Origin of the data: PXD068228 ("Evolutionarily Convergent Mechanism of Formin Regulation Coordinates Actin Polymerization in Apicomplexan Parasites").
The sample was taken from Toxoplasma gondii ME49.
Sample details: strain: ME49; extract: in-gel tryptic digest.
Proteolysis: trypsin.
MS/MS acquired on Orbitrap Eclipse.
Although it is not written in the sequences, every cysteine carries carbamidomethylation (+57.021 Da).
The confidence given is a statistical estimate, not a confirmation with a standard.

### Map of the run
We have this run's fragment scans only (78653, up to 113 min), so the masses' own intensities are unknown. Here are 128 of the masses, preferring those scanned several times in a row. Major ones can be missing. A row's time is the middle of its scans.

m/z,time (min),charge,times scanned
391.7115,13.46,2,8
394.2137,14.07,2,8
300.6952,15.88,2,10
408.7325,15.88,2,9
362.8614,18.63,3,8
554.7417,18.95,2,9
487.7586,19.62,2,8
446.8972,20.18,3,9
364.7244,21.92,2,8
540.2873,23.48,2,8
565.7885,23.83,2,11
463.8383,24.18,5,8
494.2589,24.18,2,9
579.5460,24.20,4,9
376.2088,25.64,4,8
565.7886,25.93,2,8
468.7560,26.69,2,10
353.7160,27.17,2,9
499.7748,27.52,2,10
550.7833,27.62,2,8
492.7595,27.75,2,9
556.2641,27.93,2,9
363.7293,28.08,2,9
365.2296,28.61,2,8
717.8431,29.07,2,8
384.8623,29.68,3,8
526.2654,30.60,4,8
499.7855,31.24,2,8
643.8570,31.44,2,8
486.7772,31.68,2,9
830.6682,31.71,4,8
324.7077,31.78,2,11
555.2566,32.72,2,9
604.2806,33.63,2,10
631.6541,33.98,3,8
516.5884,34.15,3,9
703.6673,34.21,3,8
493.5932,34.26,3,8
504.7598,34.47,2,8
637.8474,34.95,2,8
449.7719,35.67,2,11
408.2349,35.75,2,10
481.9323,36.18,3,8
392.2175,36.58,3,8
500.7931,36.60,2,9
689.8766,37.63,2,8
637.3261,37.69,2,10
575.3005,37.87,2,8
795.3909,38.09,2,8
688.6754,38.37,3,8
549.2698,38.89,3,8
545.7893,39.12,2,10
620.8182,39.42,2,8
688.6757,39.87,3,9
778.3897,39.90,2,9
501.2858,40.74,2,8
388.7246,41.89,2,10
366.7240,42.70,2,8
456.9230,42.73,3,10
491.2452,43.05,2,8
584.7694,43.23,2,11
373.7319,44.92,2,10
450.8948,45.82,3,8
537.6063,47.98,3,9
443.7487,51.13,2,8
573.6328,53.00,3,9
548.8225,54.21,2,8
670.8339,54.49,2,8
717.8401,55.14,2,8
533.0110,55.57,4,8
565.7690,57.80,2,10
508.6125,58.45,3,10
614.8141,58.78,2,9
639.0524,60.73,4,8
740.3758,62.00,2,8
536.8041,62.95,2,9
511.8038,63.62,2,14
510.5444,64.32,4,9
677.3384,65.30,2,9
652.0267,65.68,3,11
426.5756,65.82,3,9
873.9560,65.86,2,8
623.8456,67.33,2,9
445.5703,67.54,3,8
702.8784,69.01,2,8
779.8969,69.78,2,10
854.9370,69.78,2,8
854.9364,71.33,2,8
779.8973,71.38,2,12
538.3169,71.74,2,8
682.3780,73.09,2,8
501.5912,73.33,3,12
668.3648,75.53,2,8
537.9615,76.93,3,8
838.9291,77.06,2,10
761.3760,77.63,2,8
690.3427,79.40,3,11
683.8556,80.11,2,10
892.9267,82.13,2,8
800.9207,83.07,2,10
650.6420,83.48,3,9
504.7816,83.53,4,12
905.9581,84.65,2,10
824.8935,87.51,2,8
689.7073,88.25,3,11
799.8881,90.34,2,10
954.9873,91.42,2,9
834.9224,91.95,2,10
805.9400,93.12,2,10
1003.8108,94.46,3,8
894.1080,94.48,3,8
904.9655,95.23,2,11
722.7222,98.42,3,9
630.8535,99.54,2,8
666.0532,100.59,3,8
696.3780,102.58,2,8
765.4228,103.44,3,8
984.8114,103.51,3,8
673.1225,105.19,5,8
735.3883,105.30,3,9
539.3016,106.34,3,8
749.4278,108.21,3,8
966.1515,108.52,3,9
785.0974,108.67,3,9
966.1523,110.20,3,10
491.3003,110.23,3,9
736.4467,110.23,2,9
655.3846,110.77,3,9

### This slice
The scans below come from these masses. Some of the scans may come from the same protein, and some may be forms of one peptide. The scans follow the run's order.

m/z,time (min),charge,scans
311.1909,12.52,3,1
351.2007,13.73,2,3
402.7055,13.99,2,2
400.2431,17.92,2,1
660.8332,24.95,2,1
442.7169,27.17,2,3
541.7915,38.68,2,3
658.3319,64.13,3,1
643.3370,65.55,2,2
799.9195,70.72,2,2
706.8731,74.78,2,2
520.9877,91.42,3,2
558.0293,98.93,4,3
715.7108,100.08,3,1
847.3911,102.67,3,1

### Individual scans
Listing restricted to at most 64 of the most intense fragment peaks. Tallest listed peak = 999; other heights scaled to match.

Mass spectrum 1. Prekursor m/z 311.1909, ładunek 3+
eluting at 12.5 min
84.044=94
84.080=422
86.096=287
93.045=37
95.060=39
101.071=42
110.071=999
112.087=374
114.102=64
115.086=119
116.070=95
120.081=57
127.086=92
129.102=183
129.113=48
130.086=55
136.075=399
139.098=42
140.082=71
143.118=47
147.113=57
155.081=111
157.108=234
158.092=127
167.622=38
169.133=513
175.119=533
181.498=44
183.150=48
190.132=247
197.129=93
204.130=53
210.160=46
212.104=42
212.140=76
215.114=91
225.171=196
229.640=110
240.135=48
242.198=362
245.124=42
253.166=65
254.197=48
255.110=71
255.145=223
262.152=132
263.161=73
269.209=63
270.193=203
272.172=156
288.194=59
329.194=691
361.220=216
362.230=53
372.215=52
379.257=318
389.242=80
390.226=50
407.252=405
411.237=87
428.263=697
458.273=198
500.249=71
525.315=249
Marked peaks:
175.119: y1
272.172: y2
329.194: y3
428.263: y4
525.315: y5
263.161: y5(2+)
270.193: b2
407.252: b3
204.130: b3(2+)
157.108: y1-18
158.092: y1-17
255.145: y2-17
411.237: y4-17
253.166: b2-17
127.086: b2-17(2+)
389.242: b3-18
390.226: b3-17
129.113: a1
242.198: a2
379.257: a3
155.081: internal GP
169.133: internal PV-28
197.129: internal PV
86.096: immonium L/I
110.071: immonium H
112.087: immonium R-17
Peptide candidates:
- RIHPVGPR - near certain

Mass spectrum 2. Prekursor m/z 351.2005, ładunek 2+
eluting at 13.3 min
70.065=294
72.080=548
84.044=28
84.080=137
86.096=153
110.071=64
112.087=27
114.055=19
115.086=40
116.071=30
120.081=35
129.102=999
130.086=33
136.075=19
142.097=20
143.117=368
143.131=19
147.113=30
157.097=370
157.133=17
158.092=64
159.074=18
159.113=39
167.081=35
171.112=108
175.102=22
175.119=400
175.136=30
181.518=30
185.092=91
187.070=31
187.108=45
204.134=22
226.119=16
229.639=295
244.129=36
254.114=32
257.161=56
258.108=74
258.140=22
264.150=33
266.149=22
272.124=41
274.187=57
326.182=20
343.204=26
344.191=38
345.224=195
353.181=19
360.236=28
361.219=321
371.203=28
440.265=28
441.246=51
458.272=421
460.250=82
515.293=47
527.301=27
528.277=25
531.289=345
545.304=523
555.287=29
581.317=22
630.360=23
Marked peaks:
175.119: y1
274.187: y2
361.219: y3
458.272: y4
229.639: y4(2+)
545.304: y5
157.097: b2
244.129: b3
158.092: y1-17
257.161: y2-17
344.191: y3-17
440.265: y4-18
441.246: y4-17
528.277: y5-17
264.150: y5-18(2+)
226.119: b3-18
129.102: a2
159.113: internal VS-28
167.081: internal SP-18
185.092: internal SP
187.108: internal VS
254.114: internal SPS-18
272.124: internal SPS
70.065: immonium P
72.080: immonium V
112.087: immonium R-17
Peptide candidates:
- GVSPSVR - very likely

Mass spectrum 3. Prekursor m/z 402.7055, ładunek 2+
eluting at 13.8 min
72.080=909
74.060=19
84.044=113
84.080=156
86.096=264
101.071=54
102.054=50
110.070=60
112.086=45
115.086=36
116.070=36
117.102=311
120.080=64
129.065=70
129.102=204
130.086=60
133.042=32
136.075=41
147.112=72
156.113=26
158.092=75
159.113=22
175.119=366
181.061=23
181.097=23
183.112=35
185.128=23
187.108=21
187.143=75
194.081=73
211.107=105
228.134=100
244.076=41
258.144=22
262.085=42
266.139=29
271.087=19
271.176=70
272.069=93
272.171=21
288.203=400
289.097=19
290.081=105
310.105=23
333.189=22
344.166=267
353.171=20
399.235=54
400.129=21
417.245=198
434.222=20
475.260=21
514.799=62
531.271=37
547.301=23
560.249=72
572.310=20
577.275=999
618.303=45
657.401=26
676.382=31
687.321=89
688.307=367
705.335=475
Marked peaks:
175.119: y1
434.222: y3
531.271: y4
266.139: y4(2+)
618.303: y5
705.335: y6
353.171: y6(2+)
187.108: b2
158.092: y1-17
687.321: y6-18
688.307: y6-17
344.166: y6-18(2+)
159.113: a2
72.080: immonium V
112.086: immonium R-17
133.042: immonium C(cam)
Peptide candidates:
- VSSPCVR - likely

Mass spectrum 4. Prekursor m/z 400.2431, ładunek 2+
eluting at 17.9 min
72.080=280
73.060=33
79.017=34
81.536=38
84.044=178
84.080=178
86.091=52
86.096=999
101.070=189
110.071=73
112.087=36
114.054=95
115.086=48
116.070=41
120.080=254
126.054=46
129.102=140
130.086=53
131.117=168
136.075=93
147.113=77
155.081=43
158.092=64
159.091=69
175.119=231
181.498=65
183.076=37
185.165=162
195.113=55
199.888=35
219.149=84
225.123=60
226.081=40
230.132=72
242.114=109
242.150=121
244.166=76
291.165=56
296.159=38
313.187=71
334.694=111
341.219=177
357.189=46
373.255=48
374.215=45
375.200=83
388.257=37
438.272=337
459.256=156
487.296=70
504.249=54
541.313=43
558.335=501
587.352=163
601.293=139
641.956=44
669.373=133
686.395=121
Marked peaks:
175.119: y1
374.215: y3
487.296: y4
558.335: y5
686.395: y6
242.150: b2
313.187: b3
158.092: y1-17
357.189: y3-17
541.313: y5-17
669.373: y6-17
225.123: b2-17
296.159: b3-17
84.044: immonium Q-17
86.096: immonium L/I
101.070: immonium Q
112.087: immonium R-17
Peptide candidates:
- LQALQAR - near certain

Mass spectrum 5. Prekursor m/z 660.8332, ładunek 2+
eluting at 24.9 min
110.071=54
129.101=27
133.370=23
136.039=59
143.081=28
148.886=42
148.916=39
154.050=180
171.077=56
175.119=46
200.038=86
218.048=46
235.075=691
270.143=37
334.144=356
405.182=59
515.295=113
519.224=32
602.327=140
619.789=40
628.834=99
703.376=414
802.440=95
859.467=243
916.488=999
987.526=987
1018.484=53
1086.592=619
Marked peaks:
175.119: y1
515.295: y5
602.327: y6
703.376: y7
802.440: y8
859.467: y9
916.488: y10
987.526: y11
1086.592: y12
235.075: b2
334.144: b3
405.182: b4
519.224: b6
171.077: b2-64
628.834: prec-64(2+)
Peptide candidates:
- SM(ox)VAGGVTSGPSVR - near certain

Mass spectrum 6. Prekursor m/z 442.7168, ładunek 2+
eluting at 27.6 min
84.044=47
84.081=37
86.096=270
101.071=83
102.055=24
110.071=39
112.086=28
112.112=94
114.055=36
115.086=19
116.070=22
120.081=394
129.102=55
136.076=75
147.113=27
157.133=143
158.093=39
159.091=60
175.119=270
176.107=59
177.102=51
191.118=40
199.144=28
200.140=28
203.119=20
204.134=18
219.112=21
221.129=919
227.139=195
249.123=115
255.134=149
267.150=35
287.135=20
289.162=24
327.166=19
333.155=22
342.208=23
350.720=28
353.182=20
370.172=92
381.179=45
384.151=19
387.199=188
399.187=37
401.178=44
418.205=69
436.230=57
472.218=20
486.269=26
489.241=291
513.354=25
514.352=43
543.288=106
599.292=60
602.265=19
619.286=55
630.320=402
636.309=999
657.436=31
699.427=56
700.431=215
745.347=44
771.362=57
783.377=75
Marked peaks:
175.119: y1
418.205: y3
489.241: y4
636.309: y5
783.377: y6
249.123: b2
158.093: y1-17
287.135: y2-17
401.178: y3-17
472.218: y4-17
619.286: y5-17
221.129: a2
191.118: internal FA-28
219.112: internal FA
333.155: internal FAN
84.044: immonium E-18
102.055: immonium E
112.086: immonium R-17
120.081: immonium F
Peptide candidates:
- TFFANER - near certain

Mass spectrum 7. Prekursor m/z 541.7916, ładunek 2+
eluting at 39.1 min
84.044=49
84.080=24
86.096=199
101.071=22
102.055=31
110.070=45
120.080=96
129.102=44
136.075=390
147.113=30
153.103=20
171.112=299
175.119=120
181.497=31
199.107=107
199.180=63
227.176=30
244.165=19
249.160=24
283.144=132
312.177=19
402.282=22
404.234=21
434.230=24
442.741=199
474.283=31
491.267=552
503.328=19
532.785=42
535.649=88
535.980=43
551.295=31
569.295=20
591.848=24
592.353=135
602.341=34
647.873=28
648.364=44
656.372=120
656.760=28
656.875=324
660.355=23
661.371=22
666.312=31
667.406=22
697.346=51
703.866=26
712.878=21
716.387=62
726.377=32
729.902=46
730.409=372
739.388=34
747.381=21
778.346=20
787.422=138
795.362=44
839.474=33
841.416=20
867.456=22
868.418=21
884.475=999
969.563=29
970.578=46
Marked peaks:
175.119: y1
474.283: y3
602.341: y4
716.387: y5
787.422: y6
884.475: y7
442.741: y7(2+)
491.267: y8(2+)
199.107: b2
867.456: y7-17
434.230: y7-17(2+)
778.346: b7-17
171.112: a2
532.785: prec-18(2+)
84.044: immonium Q-17
86.096: immonium L/I
101.071: immonium Q
Peptide candidates:
- TPPANQWIR - near certain

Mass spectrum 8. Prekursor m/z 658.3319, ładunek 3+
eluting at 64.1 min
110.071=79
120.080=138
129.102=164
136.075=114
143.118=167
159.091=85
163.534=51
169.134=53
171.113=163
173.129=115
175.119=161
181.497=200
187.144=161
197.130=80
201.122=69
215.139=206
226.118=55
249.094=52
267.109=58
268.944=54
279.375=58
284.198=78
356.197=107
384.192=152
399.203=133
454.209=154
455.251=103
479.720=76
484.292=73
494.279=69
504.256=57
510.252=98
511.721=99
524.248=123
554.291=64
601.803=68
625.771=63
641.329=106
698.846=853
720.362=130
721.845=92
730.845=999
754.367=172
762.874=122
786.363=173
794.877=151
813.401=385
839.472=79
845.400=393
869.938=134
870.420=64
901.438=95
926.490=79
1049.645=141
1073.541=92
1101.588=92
Marked peaks:
175.119: y1
454.209: y8(2+)
511.721: y9(2+)
625.771: y11(2+)
730.845: y13(2+)
794.877: y14(2+)
845.400: y15(2+)
171.113: b2
284.198: b3
479.720: y9-64(2+)
698.846: y13-64(2+)
721.845: y13-18(2+)
786.363: y14-17(2+)
813.401: y15-64(2+)
762.874: b14-17(2+)
143.118: a2
Peptide candidates:
- GLLTQPLLDDGDRM(ox)AGER - very likely

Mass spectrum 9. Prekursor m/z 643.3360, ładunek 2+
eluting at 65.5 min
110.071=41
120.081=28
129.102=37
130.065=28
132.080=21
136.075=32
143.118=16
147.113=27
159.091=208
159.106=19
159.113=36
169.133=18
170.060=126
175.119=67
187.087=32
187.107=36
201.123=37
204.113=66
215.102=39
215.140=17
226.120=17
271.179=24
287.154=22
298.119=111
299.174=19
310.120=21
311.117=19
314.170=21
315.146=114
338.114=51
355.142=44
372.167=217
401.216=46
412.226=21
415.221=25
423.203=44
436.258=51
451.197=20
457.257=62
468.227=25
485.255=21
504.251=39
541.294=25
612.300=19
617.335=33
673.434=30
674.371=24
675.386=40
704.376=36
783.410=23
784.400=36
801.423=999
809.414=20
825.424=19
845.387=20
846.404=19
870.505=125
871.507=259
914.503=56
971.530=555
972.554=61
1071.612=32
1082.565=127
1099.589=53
Marked peaks:
175.119: y1
504.251: y5
617.335: y6
704.376: y7
801.423: y8
401.216: y8(2+)
914.503: y9
971.530: y10
1099.589: y11
315.146: b2
372.167: b3
485.255: b4
783.410: y8-18
784.400: y8-17
1082.565: y11-17
541.294: y11-18(2+)
298.119: b2-17
355.142: b3-17
468.227: b4-17
287.154: a2
457.257: a4
201.123: internal SL
299.174: internal QGL
159.091: immonium W
Peptide candidates:
- WQGLPSLNSAGR - near certain

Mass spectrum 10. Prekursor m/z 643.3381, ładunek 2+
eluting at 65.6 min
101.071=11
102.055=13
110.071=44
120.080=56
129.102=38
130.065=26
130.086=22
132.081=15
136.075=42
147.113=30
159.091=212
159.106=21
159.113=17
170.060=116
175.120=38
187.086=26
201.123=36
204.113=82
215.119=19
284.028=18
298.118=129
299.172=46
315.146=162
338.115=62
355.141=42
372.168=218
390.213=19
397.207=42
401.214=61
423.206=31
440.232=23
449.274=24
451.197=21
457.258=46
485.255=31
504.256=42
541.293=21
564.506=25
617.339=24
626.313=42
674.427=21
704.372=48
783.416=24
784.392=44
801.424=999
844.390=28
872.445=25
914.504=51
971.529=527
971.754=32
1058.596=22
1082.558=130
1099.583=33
The same precursor as scan 9 and at about the same time. The peaks in common include scan 9's y5, y6, y7, y8, y8(2+), y9, y10 and y11.
Marked peaks:
175.120: y1
390.213: y4
504.256: y5
617.339: y6
704.372: y7
801.424: y8
401.214: y8(2+)
914.504: y9
971.529: y10
1099.583: y11
315.146: b2
372.168: b3
485.255: b4
783.416: y8-18
784.392: y8-17
1082.558: y11-17
541.293: y11-18(2+)
298.118: b2-17
355.141: b3-17
457.258: a4
201.123: internal SL
299.172: internal QGL
101.071: immonium Q
159.091: immonium W
Peptide candidates:
- WQGLPSLNSAGR - near certain

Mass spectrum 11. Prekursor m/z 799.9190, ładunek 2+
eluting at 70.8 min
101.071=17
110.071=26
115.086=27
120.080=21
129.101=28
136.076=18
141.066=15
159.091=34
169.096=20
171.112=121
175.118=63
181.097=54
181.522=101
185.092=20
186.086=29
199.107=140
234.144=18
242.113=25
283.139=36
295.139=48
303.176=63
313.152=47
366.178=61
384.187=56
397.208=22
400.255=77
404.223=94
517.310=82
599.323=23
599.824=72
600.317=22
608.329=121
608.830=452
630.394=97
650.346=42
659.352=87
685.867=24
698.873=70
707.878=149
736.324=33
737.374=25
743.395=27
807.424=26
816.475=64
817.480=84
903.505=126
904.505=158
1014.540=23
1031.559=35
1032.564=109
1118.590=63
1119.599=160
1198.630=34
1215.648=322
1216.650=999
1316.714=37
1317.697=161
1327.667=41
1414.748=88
Marked peaks:
175.118: y1
303.176: y3
404.223: y4
517.310: y5
630.394: y6
816.475: y7
903.505: y8
1031.559: y9
1118.590: y10
1215.648: y11
608.329: y11(2+)
1316.714: y12
186.086: b3
283.139: b4
384.187: b5
1014.540: y9-17
1198.630: y11-17
599.323: y11-18(2+)
599.824: y11-17(2+)
650.346: y12-17(2+)
698.873: y13-17(2+)
366.178: b5-18
295.139: internal PSQ-18
313.152: internal PSQ
101.071: immonium Q
159.091: immonium W
Peptide candidates:
- GGAPTPSQSWLLTGAR - near certain

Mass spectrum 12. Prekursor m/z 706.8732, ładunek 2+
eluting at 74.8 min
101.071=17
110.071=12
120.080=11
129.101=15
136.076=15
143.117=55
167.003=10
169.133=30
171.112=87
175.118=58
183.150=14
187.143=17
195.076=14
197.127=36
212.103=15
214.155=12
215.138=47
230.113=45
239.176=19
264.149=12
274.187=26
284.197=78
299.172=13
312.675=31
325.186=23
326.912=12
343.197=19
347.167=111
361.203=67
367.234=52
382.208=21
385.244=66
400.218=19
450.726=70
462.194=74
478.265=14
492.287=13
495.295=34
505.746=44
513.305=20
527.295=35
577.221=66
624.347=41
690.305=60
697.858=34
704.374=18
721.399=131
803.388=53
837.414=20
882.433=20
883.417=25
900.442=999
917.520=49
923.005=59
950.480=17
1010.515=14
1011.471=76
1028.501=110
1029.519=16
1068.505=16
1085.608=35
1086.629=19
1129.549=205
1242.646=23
Against scan 8, this peptide measures about 560.24 Da lighter. The peaks in common include scan 8's b2, b3 and y1. Shifted by that mass, divided by the ion's charge: that scan's y13(2+) to 450.726 (y8(2+) here).
Marked peaks:
175.118: y1
347.167: y3
462.194: y4
577.221: y5
690.305: y6
803.388: y7
900.442: y8
450.726: y8(2+)
1028.501: y9
1129.549: y10
171.112: b2
284.197: b3
385.244: b4
513.305: b5
882.433: y8-18
883.417: y8-17
1011.471: y9-17
505.746: y9-18(2+)
367.234: b4-18
495.295: b5-18
143.117: a2
187.143: internal LT-28
197.127: internal LT-18
212.103: internal TQ-18
215.138: internal LT
230.113: internal TQ
325.186: internal LTQ-18
343.197: internal LTQ
101.071: immonium Q
Peptide candidates:
- GLLTQPLLDDGDR - near certain

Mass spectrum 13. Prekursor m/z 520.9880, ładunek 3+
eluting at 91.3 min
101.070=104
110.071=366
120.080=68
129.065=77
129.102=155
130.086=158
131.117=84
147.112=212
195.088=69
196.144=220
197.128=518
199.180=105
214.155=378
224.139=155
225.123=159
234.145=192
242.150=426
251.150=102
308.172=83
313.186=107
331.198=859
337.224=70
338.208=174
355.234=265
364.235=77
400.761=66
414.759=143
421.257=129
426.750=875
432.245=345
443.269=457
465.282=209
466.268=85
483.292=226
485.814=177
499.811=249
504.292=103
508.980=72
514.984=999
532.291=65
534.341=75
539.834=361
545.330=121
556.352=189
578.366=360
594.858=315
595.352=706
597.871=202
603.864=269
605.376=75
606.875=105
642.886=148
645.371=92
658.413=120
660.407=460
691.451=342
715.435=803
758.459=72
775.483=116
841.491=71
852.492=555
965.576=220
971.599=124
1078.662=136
Marked peaks:
147.112: y1
234.145: y2
331.198: y3
432.245: y4
545.330: y5
658.413: y6
715.435: y7
852.492: y8
426.750: y8(2+)
965.576: y9
1078.662: y10
539.834: y10(2+)
603.864: y11(2+)
660.407: y12(2+)
242.150: b2
355.234: b3
483.292: b4
129.102: y1-18
130.086: y1-17
313.186: y3-18
594.858: y11-18(2+)
595.352: y11-17(2+)
224.139: b2-18
225.123: b2-17
337.224: b3-18
338.208: b3-17
465.282: b4-18
466.268: b4-17
578.366: b5-18
691.451: b6-18
414.759: b7-18(2+)
443.269: b8-18(2+)
499.811: b9-18(2+)
556.352: b10-18(2+)
606.875: b11-18(2+)
101.070: a1
214.155: a2
514.984: prec-18(3+)
195.088: internal HG
251.150: internal LH
308.172: internal LHG
364.235: internal LLH
421.257: internal LLHG
110.071: immonium H
Peptide candidates:
- QLLQLLHGLITPSK - near certain

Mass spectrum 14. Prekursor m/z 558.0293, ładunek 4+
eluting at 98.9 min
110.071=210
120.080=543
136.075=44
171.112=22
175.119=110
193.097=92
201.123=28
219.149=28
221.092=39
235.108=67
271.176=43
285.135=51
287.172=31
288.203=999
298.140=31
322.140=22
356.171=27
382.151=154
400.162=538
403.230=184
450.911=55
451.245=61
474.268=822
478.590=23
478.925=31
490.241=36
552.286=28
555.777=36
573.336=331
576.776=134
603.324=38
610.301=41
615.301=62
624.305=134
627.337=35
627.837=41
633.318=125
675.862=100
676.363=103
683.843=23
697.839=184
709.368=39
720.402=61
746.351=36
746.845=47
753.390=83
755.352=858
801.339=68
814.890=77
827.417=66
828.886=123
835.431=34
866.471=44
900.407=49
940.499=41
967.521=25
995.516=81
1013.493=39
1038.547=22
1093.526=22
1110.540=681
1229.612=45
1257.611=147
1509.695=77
Marked peaks:
175.119: y1
288.203: y2
403.230: y3
474.268: y4
573.336: y5
287.172: y5(2+)
720.402: y6
835.431: y7
400.162: b3
610.301: b5
709.368: b6
576.776: b10(2+)
633.318: b11(2+)
697.839: b12(2+)
1509.695: b13
755.352: b13(2+)
828.886: b14(2+)
271.176: y2-17
382.151: b3-18
746.351: b13-18(2+)
746.845: b13-17(2+)
235.108: a2
171.112: internal VA
285.135: internal FH
110.071: immonium H
120.080: immonium F
Peptide candidates:
- DFHPLVGRDDLEDFVADLR - near certain

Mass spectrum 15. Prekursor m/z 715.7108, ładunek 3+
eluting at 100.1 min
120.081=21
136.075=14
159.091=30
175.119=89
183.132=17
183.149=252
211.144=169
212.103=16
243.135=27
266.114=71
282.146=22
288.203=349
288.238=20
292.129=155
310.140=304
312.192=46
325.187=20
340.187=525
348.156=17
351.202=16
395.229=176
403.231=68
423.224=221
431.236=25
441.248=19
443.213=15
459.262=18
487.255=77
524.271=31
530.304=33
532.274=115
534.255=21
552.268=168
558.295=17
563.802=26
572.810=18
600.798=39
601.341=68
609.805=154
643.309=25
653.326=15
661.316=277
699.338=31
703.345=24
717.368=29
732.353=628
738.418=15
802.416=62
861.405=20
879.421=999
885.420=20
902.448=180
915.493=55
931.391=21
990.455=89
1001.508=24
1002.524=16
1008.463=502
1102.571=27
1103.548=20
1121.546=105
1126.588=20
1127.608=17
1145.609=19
Marked peaks:
175.119: y1
431.236: y3
530.304: y4
601.341: y5
902.448: y7
1001.508: y8
1102.571: y9
703.345: b6
802.416: b7
915.493: b8
572.810: b10(2+)
699.338: y6-17
885.420: y7-17
443.213: y7-17(2+)
738.418: b7-64
1126.588: b10-18
563.802: b10-18(2+)
159.091: immonium W
Peptide candidates:
- KADM(ox)LQVLQTVWDAVQQR - very likely

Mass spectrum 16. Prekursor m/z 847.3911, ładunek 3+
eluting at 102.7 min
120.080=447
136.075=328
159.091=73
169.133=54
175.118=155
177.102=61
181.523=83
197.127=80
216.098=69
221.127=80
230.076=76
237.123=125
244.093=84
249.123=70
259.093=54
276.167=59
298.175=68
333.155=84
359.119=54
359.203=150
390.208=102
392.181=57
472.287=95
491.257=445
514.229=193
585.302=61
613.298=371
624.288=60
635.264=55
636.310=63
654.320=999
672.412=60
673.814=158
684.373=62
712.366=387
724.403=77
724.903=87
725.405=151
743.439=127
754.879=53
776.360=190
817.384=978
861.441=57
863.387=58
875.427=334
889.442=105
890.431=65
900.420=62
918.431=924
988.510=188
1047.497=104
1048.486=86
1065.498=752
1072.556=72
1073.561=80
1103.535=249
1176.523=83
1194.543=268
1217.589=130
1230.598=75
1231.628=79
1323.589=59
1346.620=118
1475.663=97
Marked peaks:
175.118: y1
276.167: y2
390.208: y3
491.257: y4
654.320: y5
817.384: y6
918.431: y7
1065.498: y8
1194.543: y9
1323.589: y10
197.127: b2
298.175: b3
613.298: b5
712.366: b6
875.427: b7
988.510: b8
1103.535: b9
1217.589: b10
1346.620: b11
1475.663: b12
237.123: y4-18(2+)
636.310: y5-18
900.420: y7-18
1047.497: y8-18
1176.523: y9-18
169.133: a2
585.302: a5
684.373: a6
216.098: internal TN
221.127: internal FT-28
230.076: internal DN
244.093: internal NE
249.123: internal FT
259.093: internal EE
359.119: internal DNE
392.181: internal EVY
514.229: internal PTWE
776.360: internal PTWEVY
120.080: immonium F
136.075: immonium Y
159.091: immonium W
Peptide candidates:
- VPTWEVYLDNEEFTYYTNTR - near certain
Another precursor seems to contribute: FAPTTTTTSVAMVSADDVASLLPSR [z=3] - y3 359.203, y4 472.287, y7 743.439, y10 1072.556

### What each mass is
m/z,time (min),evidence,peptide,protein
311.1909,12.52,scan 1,RIHPVGPR,vtc2
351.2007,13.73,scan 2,GVSPSVR,vtc2
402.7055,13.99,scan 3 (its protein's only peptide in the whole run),VSSPCVR (uncertain),"Uncharacterized protein (A0A7J6K7S7), if the peptide is right (rests on one peptide)"
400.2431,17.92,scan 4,LQALQAR,vtc2
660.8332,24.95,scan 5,SM(ox)VAGGVTSGPSVR,vtc2
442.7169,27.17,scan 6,TFFANER,vtc2
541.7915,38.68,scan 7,TPPANQWIR,vtc2
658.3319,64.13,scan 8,GLLTQPLLDDGDRM(ox)AGER,vtc2
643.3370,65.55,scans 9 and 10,WQGLPSLNSAGR,vtc2
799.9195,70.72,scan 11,GGAPTPSQSWLLTGAR,vtc2
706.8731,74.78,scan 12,GLLTQPLLDDGDR,vtc2
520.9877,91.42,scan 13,QLLQLLHGLITPSK,vtc2
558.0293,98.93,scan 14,DFHPLVGRDDLEDFVADLR,vtc2
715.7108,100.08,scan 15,KADM(ox)LQVLQTVWDAVQQR,vtc2
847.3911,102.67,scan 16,VPTWEVYLDNEEFTYYTNTR,vtc2

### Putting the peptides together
- Scans 1, 2, 4, 5, 6, 7, 8, 9, 10, 11, 12, 13, 14, 15 and 16: 14 peptides of Vacuolar transporter chaperone complex subunit 2 (vtc2, A0A125YS36). These scans cover residues 481-500, 523-534, 578-591, 656-680, 712-720, 762-780, 806-812, 976-993, 999-1014, 1050-1071 and 1076-1082 of its 1308 residues.